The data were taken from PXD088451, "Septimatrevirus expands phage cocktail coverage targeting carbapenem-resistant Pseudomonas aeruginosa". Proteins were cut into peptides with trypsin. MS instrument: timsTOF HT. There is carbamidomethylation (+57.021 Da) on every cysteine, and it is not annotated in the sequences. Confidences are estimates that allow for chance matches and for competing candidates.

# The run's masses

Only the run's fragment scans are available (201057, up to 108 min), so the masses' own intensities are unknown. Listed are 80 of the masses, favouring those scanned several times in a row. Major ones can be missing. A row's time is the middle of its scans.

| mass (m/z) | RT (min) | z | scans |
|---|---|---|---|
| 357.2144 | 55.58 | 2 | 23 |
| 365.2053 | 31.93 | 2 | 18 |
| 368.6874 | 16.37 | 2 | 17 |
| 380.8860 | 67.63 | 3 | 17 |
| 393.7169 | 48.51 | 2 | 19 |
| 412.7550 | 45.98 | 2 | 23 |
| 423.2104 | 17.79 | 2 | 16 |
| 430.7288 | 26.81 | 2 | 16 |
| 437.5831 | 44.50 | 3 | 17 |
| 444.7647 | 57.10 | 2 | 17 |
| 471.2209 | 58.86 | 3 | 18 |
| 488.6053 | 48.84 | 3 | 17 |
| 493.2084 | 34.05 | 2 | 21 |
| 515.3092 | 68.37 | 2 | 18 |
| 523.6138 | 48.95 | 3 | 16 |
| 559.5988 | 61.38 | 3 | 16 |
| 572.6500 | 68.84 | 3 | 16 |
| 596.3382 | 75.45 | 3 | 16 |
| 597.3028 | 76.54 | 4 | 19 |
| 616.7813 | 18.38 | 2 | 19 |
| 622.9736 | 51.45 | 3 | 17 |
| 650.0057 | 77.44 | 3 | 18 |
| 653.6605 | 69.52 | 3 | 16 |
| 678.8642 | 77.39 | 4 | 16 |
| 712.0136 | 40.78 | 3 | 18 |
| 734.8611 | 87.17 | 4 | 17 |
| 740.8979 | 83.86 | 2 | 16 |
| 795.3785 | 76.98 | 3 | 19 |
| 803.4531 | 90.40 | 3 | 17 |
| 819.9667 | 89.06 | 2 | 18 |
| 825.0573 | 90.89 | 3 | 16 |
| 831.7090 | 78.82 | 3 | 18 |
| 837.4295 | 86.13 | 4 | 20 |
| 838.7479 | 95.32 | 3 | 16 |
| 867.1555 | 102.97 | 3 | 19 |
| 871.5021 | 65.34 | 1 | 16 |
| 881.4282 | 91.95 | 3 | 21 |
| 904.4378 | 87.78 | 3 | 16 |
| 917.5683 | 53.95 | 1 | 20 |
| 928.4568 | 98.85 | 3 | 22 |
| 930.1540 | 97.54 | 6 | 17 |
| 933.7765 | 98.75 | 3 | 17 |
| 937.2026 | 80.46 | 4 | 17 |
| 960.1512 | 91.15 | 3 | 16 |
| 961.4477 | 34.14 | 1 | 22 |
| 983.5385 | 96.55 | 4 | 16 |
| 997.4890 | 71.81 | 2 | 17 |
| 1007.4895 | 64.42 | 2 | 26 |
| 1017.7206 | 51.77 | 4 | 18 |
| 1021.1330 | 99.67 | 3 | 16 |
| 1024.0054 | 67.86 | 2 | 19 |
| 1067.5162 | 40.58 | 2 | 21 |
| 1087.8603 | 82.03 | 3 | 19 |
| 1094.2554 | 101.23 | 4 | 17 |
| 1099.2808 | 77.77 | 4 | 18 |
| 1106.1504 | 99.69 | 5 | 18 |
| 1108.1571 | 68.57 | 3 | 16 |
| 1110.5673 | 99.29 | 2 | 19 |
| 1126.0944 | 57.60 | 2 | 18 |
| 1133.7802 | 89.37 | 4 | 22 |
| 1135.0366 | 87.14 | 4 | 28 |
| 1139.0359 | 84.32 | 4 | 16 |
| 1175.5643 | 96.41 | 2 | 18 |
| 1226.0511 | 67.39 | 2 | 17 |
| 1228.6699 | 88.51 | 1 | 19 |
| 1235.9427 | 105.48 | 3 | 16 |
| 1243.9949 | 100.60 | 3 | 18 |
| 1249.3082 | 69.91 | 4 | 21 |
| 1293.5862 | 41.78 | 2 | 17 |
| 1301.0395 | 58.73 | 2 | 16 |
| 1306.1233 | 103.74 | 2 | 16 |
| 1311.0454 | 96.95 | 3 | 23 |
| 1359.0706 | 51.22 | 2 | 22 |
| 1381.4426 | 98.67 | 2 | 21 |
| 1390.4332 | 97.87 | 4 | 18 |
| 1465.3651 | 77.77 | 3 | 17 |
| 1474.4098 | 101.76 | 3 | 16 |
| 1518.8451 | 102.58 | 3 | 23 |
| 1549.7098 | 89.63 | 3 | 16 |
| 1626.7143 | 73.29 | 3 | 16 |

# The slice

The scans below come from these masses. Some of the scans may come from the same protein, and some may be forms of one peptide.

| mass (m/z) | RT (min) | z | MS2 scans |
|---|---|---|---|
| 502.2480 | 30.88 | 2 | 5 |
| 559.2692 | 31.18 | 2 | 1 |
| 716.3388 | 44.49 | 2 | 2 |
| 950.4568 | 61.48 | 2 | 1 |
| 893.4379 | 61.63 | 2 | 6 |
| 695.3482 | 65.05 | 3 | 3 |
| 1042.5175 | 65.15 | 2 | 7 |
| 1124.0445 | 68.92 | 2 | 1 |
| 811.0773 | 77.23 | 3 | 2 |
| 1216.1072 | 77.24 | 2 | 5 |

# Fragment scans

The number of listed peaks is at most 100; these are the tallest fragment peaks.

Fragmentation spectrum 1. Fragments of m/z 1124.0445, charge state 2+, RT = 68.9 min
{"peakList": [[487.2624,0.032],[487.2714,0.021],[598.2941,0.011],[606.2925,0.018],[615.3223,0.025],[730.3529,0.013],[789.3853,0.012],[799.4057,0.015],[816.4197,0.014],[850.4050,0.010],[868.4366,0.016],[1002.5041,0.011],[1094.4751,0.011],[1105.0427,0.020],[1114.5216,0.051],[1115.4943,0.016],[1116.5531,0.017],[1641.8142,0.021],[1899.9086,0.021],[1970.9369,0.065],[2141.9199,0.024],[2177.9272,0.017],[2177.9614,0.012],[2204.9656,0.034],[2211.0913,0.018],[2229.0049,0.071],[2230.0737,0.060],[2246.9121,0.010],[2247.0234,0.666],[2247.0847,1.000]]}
Marked peaks:
487.2624	y4
598.2941	y5-NH3
606.2925	b6
615.3223	y5
730.3529	y6
799.4057	b8-NH3
816.4197	b8
1002.5041	b9
1641.8142	y14
1899.9086	y17
1970.9369	y18
2247.0847	precursor
Putative IDs: {"YIANSGPLWQNTTADQPGWK": "90%"}

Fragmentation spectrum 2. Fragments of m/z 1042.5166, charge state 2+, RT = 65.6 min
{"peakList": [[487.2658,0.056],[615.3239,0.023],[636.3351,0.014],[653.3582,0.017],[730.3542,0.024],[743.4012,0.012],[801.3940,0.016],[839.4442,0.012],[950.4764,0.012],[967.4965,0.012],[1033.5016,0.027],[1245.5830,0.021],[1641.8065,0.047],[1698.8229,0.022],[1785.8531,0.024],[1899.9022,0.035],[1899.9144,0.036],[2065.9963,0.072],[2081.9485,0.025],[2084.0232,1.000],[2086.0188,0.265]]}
Relative to scan 1, this peptide measures about 163.06 Da lighter. Recurring here: scan 1's y4, y5, y6, y14 and y17. Moved by the same mass: that scan's b8 to 653.3582 (b7 here), b9 to 839.4442 (b8 here).
Marked peaks:
487.2658	y4
615.3239	y5
636.3351	b7-NH3
653.3582	b7
730.3542	y6
801.3940	y7
839.4442	b8
950.4764	b9-NH3
967.4965	b9
1033.5016	precursor-H2O++
1245.5830	y11
1641.8065	y14
1698.8229	y15
1785.8531	y16
1899.9022	y17
2084.0232	precursor
Putative IDs: {"IANSGPLWQNTTADQPGWK": "99%"}

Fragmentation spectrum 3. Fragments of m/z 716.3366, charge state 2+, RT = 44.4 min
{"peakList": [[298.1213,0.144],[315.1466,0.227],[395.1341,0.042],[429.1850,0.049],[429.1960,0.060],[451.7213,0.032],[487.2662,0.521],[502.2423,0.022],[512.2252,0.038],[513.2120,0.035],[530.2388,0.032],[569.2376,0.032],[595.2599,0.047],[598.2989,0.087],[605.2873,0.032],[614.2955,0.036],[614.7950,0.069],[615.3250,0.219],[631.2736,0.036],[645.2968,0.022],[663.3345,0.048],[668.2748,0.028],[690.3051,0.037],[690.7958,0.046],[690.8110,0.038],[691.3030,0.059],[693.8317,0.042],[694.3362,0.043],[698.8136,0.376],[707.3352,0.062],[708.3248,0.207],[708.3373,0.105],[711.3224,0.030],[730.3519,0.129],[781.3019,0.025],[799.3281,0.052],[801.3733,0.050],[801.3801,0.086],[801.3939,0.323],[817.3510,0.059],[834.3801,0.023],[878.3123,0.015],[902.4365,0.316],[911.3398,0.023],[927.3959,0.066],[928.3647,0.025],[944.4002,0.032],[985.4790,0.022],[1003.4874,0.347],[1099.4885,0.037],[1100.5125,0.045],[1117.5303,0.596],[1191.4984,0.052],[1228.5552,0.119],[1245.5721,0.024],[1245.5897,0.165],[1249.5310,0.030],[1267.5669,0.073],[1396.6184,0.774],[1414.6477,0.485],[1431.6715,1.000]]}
Relative to scan 2, this peptide measures about 652.36 Da lighter. Shared peaks include that scan's y4, y5, y6, y7 and y11.
Marked peaks:
298.1213	b2-NH3
315.1466	b2
429.1850	b3
451.7213	y8++
487.2662	y4
502.2423	y9++
512.2252	b4-H2O
513.2120	b4-NH3
530.2388	b4
598.2989	y5-NH3
614.2955	y11-H2O++
614.7950	y11-NH3++
615.3250	y5
631.2736	b5
707.3352	precursor-H2O++
730.3519	y6
799.3281	b7-H2O
801.3939	y7
817.3510	b7
902.4365	y8
927.3959	b8-H2O
928.3647	b8-NH3
985.4790	y9-H2O
1003.4874	y9
1099.4885	b10
1100.5125	y10-NH3
1117.5303	y10
1228.5552	y11-NH3
1245.5897	y11
1267.5669	b11-H2O
1431.6715	precursor
Putative IDs: {"WQNTTADQPGWK": "99%"}

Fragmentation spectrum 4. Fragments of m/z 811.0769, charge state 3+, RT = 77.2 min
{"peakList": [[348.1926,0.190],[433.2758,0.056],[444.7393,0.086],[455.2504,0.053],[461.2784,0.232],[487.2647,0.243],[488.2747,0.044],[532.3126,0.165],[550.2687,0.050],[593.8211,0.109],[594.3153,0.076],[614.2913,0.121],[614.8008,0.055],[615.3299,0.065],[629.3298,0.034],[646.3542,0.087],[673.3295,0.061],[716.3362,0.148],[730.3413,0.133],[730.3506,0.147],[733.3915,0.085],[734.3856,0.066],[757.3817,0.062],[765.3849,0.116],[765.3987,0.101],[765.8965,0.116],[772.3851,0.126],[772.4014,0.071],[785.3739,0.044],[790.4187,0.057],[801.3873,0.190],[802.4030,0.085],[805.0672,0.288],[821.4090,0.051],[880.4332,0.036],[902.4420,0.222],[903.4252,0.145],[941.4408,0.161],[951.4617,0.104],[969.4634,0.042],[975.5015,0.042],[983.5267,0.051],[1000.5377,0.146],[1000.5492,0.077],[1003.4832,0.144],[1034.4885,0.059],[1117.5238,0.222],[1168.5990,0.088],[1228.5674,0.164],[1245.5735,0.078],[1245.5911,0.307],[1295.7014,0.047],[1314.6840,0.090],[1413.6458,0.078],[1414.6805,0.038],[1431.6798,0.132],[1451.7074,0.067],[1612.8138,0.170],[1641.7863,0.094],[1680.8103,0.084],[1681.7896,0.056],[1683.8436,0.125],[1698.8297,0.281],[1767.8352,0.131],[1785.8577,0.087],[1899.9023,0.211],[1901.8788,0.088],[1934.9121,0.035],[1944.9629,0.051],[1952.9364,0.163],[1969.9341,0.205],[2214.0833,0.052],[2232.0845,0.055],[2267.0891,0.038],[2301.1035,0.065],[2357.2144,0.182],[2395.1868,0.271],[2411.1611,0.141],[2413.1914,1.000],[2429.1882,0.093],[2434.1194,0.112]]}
Compared with scan 1, the neutral mass is about 184.13 Da heavier. Recurring here: that scan's y4, y5, y6, y14 and y17. Shifted by that mass: scan 1's b6 to 790.4187 (b8 here), b8 to 1000.5492 (b10 here).
Marked peaks:
348.1926	b3
461.2784	b4
487.2647	y4
532.3126	b5
550.2687	y10-H2O++
614.2913	y11-H2O++
615.3299	y5
629.3298	b6-NH3
646.3542	b6
716.3362	y12++
730.3506	y6
733.3915	b7
772.4014	b8-H2O
790.4187	b8
801.3873	y7
805.0672	precursor-H2O+++
821.4090	y14++
902.4420	y8
941.4408	y17-H2O++
983.5267	b10-NH3
1000.5492	b10
1003.4832	y9
1117.5238	y10
1168.5990	b11-H2O
1228.5674	y11-NH3
1245.5911	y11
1314.6840	b12
1413.6458	y12-H2O
1431.6798	y12
1612.8138	b15-H2O
1641.7863	y14
1680.8103	y15-H2O
1681.7896	y15-NH3
1683.8436	b16-H2O
1698.8297	y15
1767.8352	y16-H2O
1785.8577	y16
1899.9023	y17
1944.9629	b18
1952.9364	y18-H2O
2267.0891	b21-H2O
2301.1035	y21-NH3
Putative IDs: {"LAYIANSGPLWQNTTADQPGWK": "99%"}

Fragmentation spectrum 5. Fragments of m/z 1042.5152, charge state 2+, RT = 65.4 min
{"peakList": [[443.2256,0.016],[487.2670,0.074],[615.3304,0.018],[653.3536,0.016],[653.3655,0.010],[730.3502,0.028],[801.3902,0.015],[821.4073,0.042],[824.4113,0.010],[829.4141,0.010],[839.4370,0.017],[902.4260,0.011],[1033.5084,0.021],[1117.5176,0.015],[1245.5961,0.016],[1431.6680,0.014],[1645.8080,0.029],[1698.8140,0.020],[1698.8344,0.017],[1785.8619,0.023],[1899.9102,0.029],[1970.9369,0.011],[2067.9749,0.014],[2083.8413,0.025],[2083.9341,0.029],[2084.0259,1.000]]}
Same precursor as scan 2 and at about the same time. Recurring here: that scan's y4, y5, y6, y7, y11, y15, y16 and y17.
Marked peaks:
443.2256	b5
487.2670	y4
615.3304	y5
653.3655	b7
730.3502	y6
801.3902	y7
821.4073	y14++
839.4370	b8
902.4260	y8
1033.5084	precursor-H2O++
1117.5176	y10
1245.5961	y11
1431.6680	y12
1698.8140	y15
1785.8619	y16
1899.9102	y17
1970.9369	y18
2084.0259	precursor
Putative IDs: {"IANSGPLWQNTTADQPGWK": "99%"}

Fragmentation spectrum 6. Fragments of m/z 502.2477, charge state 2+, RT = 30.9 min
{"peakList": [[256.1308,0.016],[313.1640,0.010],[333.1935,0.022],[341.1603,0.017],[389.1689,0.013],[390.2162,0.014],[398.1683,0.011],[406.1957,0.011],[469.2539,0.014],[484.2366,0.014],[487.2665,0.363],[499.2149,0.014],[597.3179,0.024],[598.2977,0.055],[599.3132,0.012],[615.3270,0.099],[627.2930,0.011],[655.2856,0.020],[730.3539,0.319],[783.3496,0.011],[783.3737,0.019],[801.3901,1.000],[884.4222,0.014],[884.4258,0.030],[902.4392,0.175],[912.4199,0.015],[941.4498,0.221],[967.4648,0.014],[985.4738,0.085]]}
Compared with scan 3, this peptide measures about 428.18 Da lighter. The peaks in common include that scan's y4, y5, y6, y7 and y8. Shifted by that mass: that scan's b7 to 389.1689 (b4 here).
Marked peaks:
256.1308	b3-H2O
333.1935	y2
341.1603	internal PGW
389.1689	b4
390.2162	y3
398.1683	internal DQPG
469.2539	y4-H2O
487.2665	y4
499.2149	b5-H2O
598.2977	y5-NH3
615.3270	y5
730.3539	y6
783.3737	y7-H2O
801.3901	y7
884.4258	y8-H2O
902.4392	y8
Putative IDs: {"TTADQPGWK": "99%"}

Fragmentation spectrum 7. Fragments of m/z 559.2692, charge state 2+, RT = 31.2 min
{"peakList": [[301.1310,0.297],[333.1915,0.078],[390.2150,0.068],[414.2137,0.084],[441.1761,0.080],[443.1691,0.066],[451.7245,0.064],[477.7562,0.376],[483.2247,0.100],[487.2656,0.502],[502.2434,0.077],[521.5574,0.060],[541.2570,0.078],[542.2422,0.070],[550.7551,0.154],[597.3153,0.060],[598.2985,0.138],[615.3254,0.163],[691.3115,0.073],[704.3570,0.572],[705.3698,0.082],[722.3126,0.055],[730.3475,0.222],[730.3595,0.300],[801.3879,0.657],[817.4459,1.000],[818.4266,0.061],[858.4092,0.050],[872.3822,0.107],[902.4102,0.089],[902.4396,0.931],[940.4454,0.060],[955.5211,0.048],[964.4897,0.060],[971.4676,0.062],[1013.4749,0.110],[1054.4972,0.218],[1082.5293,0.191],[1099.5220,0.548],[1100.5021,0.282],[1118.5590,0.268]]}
Relative to scan 6, the neutral mass is about 114.04 Da heavier. Shared peaks include that scan's y2, y3, y4, y5, y6, y7 and y8.
Marked peaks:
333.1915	y2
390.2150	y3
451.7245	y8++
487.2656	y4
502.2434	y9++
550.7551	precursor-NH3++
598.2985	y5-NH3
615.3254	y5
730.3475	y6
801.3879	y7
902.4396	y8
Putative IDs: {"NTTADQPGWK": "99%"}

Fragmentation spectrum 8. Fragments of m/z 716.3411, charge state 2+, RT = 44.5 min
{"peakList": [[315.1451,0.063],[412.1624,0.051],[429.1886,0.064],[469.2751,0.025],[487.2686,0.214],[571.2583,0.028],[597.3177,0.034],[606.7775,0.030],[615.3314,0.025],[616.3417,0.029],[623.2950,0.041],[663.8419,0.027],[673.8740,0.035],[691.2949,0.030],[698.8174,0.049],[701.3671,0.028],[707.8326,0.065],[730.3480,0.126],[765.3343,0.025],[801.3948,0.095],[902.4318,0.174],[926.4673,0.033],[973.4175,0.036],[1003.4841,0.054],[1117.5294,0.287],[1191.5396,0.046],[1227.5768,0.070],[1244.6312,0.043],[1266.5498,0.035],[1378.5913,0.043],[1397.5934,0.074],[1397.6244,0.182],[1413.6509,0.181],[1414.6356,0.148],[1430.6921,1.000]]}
Same precursor as scan 3 and at about the same time. Recurring here: that scan's b3, y4, y5, y6, y7, y8, y9 and y10.
Marked peaks:
315.1451	b2
412.1624	b3-NH3
429.1886	b3
487.2686	y4
615.3314	y5
623.2950	y11++
707.8326	precursor-NH3++
730.3480	y6
801.3948	y7
902.4318	y8
1003.4841	y9
1117.5294	y10
1227.5768	y11-H2O
Putative IDs: {"WQNTTADQPGWK": "99%"}

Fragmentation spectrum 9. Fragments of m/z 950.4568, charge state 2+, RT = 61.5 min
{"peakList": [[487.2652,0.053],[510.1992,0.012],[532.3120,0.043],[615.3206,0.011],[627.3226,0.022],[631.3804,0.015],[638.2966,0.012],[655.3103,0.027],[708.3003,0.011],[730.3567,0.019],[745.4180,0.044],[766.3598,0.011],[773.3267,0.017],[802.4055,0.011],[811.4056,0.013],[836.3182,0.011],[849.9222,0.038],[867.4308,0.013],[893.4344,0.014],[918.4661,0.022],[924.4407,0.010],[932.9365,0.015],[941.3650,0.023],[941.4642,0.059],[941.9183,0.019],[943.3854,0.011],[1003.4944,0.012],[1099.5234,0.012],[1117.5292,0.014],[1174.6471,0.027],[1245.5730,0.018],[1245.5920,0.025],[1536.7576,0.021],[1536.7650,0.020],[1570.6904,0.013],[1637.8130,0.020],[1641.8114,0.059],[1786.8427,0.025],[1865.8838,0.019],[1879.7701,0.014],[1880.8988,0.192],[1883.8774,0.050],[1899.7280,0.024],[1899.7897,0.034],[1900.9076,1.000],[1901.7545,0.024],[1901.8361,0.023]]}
Relative to scan 5, the neutral mass is about 184.12 Da lighter. Shared peaks include scan 5's y4, y5, y6, y10 and y11. Shifted by that mass: that scan's b8 to 655.3103 (b6 here).
Marked peaks:
487.2652	y4
615.3206	y5
638.2966	b6-NH3
655.3103	b6
730.3567	y6
766.3598	b7-NH3
849.9222	y15++
893.4344	y16++
941.4642	precursor-H2O++
1003.4944	y9
1099.5234	b10
1117.5292	y10
1245.5920	y11
1641.8114	y14
Putative IDs: {"NSGPLWQNTTADQPGWK": "99%"}

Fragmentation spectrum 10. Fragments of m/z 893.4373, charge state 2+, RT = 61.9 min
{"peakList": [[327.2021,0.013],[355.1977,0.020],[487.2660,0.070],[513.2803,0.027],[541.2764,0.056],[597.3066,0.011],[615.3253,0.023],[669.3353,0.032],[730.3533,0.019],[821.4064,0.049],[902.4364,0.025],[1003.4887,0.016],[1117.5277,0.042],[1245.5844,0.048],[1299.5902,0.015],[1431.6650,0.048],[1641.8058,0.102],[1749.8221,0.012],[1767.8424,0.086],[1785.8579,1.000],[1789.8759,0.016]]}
Compared with scan 9, the neutral mass is about 114.04 Da lighter. Shared peaks include that scan's y4, y5, y6, y9, y10, y11 and y14. Moved by the same mass: that scan's b6 to 541.2764 (b5 here).
Marked peaks:
327.2021	a4
355.1977	b4
487.2660	y4
513.2803	a5
541.2764	b5
615.3253	y5
669.3353	b6
730.3533	y6
821.4064	y14++
902.4364	y8
1003.4887	y9
1117.5277	y10
1245.5844	y11
1299.5902	b12
1431.6650	y12
1641.8058	y14
1785.8579	precursor
Putative IDs: {"SGPLWQNTTADQPGWK": "99%"}

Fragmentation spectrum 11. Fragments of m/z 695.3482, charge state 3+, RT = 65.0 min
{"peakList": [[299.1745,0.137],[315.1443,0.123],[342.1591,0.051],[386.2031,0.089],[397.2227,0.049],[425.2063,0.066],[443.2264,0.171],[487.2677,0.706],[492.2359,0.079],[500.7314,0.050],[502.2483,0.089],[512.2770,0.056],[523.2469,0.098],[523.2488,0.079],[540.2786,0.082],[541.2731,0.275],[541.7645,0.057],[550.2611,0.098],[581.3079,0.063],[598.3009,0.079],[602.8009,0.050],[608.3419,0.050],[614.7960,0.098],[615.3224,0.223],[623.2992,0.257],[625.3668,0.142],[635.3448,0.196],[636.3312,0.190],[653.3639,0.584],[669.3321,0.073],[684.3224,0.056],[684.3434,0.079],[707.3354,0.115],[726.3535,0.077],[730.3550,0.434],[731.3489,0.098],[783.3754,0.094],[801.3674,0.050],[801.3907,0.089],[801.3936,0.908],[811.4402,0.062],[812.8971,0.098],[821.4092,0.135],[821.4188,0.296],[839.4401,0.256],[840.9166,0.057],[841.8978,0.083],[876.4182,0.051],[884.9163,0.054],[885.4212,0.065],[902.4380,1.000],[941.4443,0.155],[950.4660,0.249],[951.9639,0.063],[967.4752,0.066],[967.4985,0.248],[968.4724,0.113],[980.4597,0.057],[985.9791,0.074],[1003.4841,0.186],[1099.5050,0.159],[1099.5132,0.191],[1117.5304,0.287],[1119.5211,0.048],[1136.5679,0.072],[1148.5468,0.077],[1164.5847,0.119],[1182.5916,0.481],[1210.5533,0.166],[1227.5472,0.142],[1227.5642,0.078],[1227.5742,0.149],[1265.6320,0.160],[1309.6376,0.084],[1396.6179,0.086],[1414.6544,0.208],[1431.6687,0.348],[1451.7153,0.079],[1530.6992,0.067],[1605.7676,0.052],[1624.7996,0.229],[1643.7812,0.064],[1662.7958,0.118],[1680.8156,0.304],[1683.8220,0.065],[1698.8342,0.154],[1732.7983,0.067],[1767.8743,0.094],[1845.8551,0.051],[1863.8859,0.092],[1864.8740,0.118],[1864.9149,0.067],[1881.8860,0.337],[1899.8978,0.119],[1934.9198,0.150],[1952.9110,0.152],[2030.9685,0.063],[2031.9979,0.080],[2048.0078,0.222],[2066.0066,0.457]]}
Same neutral mass as scan 2, in a different charge state. Recurring here: that scan's b8, b9, y4, y5, y6, y7, y15 and y17.
Marked peaks:
299.1745	b3
315.1443	internal WQ
386.2031	b4
397.2227	internal PLW
443.2264	b5
487.2677	y4
502.2483	y9++
523.2488	b6-NH3
540.2786	b6
550.2611	y10-H2O++
598.3009	y5-NH3
615.3224	y5
623.2992	y11++
625.3668	a7
635.3448	b7-H2O
636.3312	b7-NH3
653.3639	b7
707.3354	y12-H2O++
730.3550	y6
783.3754	y7-H2O
801.3907	y7
812.8971	y14-NH3++
821.4092	y14++
839.4401	b8
840.9166	y15-H2O++
884.9163	y16-NH3++
885.4212	y8-NH3
902.4380	y8
941.4443	y17-H2O++
950.4660	y17++
967.4985	b9
985.9791	y18++
1003.4841	y9
1099.5132	y10-H2O
1117.5304	y10
1164.5847	b11-H2O
1182.5916	b11
1227.5742	y11-H2O
1265.6320	b12-H2O
1414.6544	y12-NH3
1431.6687	y12
1451.7153	b14-H2O
1624.7996	y14-NH3
1680.8156	y15-H2O
1698.8342	y15
1881.8860	y17-H2O
1899.8978	y17
1952.9110	y18-H2O
Putative IDs: {"IANSGPLWQNTTADQPGWK": "99%"}

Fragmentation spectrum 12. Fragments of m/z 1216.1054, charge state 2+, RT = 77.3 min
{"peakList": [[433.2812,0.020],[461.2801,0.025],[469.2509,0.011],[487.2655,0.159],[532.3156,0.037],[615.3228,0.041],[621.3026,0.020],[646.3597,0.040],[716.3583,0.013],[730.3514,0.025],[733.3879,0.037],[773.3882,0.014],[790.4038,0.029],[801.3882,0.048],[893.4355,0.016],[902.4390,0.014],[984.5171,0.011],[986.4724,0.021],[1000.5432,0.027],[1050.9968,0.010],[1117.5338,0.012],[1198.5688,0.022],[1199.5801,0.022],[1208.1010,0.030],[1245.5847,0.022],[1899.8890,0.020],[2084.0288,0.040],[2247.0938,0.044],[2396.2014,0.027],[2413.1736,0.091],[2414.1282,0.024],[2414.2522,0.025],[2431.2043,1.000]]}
The same neutral mass as scan 4, in a different charge state and at about the same time. Recurring here: scan 4's y4, y5, y6, y7, y8, y10, y11 and y17.
Marked peaks:
433.2812	a4
461.2801	b4
487.2655	y4
532.3156	b5
615.3228	y5
646.3597	b6
716.3583	b7-NH3
730.3514	y6
733.3879	b7
773.3882	b8-NH3
790.4038	b8
801.3882	y7
893.4355	y16++
902.4390	y8
986.4724	y9-NH3
1000.5432	b10
1117.5338	y10
1245.5847	y11
1899.8890	y17
2084.0288	y19
2247.0938	y20
2431.2043	precursor
Putative IDs: {"LAYIANSGPLWQNTTADQPGWK": "99%"}

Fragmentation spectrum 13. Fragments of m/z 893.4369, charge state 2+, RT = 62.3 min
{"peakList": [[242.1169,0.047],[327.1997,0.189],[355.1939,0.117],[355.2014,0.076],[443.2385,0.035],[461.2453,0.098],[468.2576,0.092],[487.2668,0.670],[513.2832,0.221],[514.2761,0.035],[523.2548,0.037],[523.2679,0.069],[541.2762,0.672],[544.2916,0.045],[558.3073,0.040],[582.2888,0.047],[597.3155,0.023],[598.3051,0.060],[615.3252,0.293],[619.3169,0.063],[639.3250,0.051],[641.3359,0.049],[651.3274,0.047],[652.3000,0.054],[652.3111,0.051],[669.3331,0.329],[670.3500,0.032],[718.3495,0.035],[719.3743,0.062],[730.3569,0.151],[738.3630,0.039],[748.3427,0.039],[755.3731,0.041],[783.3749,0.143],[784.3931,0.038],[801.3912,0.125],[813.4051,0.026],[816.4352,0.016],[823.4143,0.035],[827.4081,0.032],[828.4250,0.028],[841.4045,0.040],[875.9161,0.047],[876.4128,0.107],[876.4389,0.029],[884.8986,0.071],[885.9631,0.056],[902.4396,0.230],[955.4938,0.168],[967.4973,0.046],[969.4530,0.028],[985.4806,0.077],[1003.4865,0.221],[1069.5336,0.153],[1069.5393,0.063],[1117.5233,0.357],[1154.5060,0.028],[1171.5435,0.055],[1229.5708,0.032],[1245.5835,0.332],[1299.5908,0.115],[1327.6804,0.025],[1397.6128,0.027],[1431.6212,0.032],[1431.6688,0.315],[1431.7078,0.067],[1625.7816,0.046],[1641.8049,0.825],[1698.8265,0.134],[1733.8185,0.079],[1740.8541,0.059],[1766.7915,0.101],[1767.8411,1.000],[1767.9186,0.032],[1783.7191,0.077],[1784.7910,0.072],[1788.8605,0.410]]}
The same precursor as scan 10 and at about the same time. Shared peaks include scan 10's y5, y6, y8, y9, y10, y11, y12 and y14.
Marked peaks:
242.1169	b3
355.1939	b4
487.2668	y4
513.2832	a5
523.2679	b5-H2O
541.2762	b5
598.3051	y5-NH3
615.3252	y5
639.3250	internal PLWQN
651.3274	b6-H2O
652.3111	b6-NH3
669.3331	b6
730.3569	y6
783.3749	b7
801.3912	y7
841.4045	y15-NH3++
902.4396	y8
985.4806	b9
1003.4865	y9
1117.5233	y10
1154.5060	b11-NH3
1171.5435	b11
1245.5835	y11
1299.5908	b12
1431.6688	y12
1641.8049	y14
1698.8265	y15
Putative IDs: {"SGPLWQNTTADQPGWK": "99%"}

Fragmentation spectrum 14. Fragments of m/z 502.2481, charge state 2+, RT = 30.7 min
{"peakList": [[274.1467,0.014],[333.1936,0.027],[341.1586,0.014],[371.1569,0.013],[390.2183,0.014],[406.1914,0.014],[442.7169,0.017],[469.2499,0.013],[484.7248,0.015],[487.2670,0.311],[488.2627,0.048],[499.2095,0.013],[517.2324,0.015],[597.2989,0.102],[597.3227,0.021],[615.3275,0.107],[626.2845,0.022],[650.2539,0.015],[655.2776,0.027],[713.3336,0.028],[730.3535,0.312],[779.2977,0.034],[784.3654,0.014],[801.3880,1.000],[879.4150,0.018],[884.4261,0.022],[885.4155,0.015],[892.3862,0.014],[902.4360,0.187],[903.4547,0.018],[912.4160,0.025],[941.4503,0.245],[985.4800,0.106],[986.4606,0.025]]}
The same precursor as scan 6 and at about the same time. Recurring here: that scan's y2, y3, y4, y5, y6, y7 and y8.
Marked peaks:
333.1936	y2
371.1569	b4-H2O
390.2183	y3
442.7169	y8-H2O++
487.2670	y4
499.2095	b5-H2O
517.2324	b5
615.3275	y5
713.3336	y6-NH3
730.3535	y6
784.3654	y7-NH3
801.3880	y7
884.4261	y8-H2O
885.4155	y8-NH3
902.4360	y8
Putative IDs: {"TTADQPGWK": "99%"}

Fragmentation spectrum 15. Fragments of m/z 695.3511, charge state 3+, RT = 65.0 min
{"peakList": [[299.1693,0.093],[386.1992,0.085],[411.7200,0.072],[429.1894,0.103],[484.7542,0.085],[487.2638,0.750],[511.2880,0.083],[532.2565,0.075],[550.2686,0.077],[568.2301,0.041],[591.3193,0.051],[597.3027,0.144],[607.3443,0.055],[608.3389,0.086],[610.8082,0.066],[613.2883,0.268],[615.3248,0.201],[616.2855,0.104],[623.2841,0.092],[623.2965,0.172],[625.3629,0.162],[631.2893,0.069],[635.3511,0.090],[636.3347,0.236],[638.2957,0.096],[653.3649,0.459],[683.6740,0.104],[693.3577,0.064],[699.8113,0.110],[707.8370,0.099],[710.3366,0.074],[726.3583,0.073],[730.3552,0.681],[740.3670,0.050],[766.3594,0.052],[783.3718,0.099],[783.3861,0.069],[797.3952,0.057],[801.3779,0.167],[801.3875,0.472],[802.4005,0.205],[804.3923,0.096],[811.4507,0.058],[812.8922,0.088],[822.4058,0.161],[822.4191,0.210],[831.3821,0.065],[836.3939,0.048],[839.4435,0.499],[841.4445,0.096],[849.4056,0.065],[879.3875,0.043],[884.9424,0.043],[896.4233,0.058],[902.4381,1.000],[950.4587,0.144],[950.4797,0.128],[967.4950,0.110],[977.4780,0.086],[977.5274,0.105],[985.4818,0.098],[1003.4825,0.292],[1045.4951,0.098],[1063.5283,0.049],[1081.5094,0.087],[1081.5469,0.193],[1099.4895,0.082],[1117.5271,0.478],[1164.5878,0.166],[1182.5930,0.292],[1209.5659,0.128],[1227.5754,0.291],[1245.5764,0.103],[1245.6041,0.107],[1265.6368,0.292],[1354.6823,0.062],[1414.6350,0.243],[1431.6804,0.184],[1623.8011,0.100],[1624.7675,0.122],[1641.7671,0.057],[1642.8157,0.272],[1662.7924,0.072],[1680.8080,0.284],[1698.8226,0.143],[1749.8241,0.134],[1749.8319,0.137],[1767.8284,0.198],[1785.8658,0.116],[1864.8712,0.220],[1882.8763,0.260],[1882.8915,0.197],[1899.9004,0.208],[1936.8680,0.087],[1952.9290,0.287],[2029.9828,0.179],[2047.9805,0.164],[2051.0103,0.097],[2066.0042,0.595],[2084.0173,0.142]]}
The same precursor as scan 11 and at about the same time. The peaks in common include scan 11's y8, y9, y10, y11++, y12, y15, y17 and y17++.
Marked peaks:
299.1693	b3
386.1992	b4
429.1894	internal WQN
487.2638	y4
550.2686	y10-H2O++
615.3248	y5
623.2965	y11++
625.3629	a7
635.3511	b7-H2O
636.3347	b7-NH3
653.3649	b7
707.8370	y12-NH3++
730.3552	y6
783.3718	y7-H2O
801.3875	y7
811.4507	a8
812.8922	y14-NH3++
822.4191	b8-NH3
839.4435	b8
902.4381	y8
950.4587	y17++
950.4797	b9-NH3
967.4950	b9
985.4818	y9-H2O
1003.4825	y9
1063.5283	b10-H2O
1081.5469	b10
1117.5271	y10
1164.5878	b11-H2O
1182.5930	b11
1227.5754	y11-H2O
1245.5764	y11
1265.6368	b12-H2O
1354.6823	b13
1414.6350	y12-NH3
1431.6804	y12
1623.8011	y14-H2O
1624.7675	y14-NH3
1680.8080	y15-H2O
1698.8226	y15
1767.8284	y16-H2O
1785.8658	y16
1882.8763	y17-NH3
1899.9004	y17
1952.9290	y18-H2O
2084.0173	precursor
Putative IDs: {"IANSGPLWQNTTADQPGWK": "99%"}

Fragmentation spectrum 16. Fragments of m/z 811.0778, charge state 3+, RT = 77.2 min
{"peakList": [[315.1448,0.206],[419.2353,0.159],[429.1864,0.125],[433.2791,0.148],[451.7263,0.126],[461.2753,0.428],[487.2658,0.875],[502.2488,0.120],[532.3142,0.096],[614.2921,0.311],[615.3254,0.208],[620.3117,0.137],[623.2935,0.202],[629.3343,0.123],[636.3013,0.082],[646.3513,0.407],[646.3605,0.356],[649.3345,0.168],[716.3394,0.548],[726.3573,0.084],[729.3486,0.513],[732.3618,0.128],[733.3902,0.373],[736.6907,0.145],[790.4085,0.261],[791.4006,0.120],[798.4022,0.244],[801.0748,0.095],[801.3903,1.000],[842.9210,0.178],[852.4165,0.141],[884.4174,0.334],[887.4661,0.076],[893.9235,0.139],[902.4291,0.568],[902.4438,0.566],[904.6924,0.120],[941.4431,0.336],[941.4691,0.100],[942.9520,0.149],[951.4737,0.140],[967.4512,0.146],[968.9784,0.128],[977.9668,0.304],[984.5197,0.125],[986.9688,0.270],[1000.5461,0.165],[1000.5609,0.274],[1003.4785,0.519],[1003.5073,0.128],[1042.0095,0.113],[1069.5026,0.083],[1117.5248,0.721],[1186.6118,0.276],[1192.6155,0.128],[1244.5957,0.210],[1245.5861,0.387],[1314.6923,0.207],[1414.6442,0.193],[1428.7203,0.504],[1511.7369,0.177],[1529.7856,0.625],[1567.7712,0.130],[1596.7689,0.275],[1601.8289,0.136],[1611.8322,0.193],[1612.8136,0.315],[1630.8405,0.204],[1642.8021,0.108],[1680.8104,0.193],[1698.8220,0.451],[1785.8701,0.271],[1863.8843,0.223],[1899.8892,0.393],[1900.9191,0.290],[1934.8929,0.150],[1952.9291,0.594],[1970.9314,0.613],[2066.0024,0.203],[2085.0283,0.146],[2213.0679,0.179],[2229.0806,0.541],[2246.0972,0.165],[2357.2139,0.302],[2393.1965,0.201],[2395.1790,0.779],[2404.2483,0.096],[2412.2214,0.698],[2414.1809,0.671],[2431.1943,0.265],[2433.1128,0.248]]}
Same precursor as scan 4 and at about the same time. The peaks in common include that scan's y8, y9, y10, y11, y12++, y15, y16 and y17.
Marked peaks:
315.1448	internal WQ
429.1864	internal WQN
433.2791	a4
451.7263	y8++
461.2753	b4
487.2658	y4
502.2488	y9++
532.3142	b5
614.2921	y11-H2O++
615.3254	y5
623.2935	y11++
629.3343	b6-NH3
646.3605	b6
716.3394	y12++
733.3902	b7
790.4085	b8
801.3903	y7
884.4174	y8-H2O
887.4661	b9
902.4438	y8
941.4431	y17-H2O++
1000.5461	b10
1003.4785	y9
1117.5248	y10
1186.6118	b11
1245.5861	y11
1314.6923	b12
1414.6442	y12-NH3
1428.7203	b13
1511.7369	b14-H2O
1529.7856	b14
1612.8136	b15-H2O
1630.8405	b15
1680.8104	y15-H2O
1698.8220	y15
1785.8701	y16
1899.8892	y17
1952.9291	y18-H2O
1970.9314	y18
2066.0024	y19-H2O
2229.0806	y20-H2O
2431.1943	precursor
Putative IDs: {"LAYIANSGPLWQNTTADQPGWK": "99%"}

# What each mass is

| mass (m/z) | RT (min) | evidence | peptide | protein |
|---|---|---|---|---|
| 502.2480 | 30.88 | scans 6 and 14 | TTADQPGWK | Tail fiber protein (A0AB39AI84) |
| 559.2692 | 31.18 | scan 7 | NTTADQPGWK | Tail fiber protein (A0AB39AI84) |
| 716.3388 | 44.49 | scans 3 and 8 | WQNTTADQPGWK | Tail fiber protein (A0AB39AI84) |
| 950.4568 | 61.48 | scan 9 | NSGPLWQNTTADQPGWK | Tail fiber protein (A0AB39AI84) |
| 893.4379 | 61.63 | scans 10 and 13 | SGPLWQNTTADQPGWK | Tail fiber protein (A0AB39AI84) |
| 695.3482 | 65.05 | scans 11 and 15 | IANSGPLWQNTTADQPGWK | Tail fiber protein (A0AB39AI84) |
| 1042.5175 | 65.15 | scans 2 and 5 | IANSGPLWQNTTADQPGWK | Tail fiber protein (A0AB39AI84) |
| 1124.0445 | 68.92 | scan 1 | YIANSGPLWQNTTADQPGWK | Tail fiber protein (A0AB39AI84) |
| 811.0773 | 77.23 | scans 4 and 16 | LAYIANSGPLWQNTTADQPGWK | Tail fiber protein (A0AB39AI84) |
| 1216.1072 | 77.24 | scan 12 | LAYIANSGPLWQNTTADQPGWK | Tail fiber protein (A0AB39AI84) |

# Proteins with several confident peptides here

- Scans 1, 2, 3, 4, 5, 6, 7, 8, 9, 10, 11, 12, 13, 14, 15 and 16: 8 peptides of Tail fiber protein (A0AB39AI84, Pseudomonas phage Baskent_P2_ICU). These scans cover residues 458-479 of its 964 residues.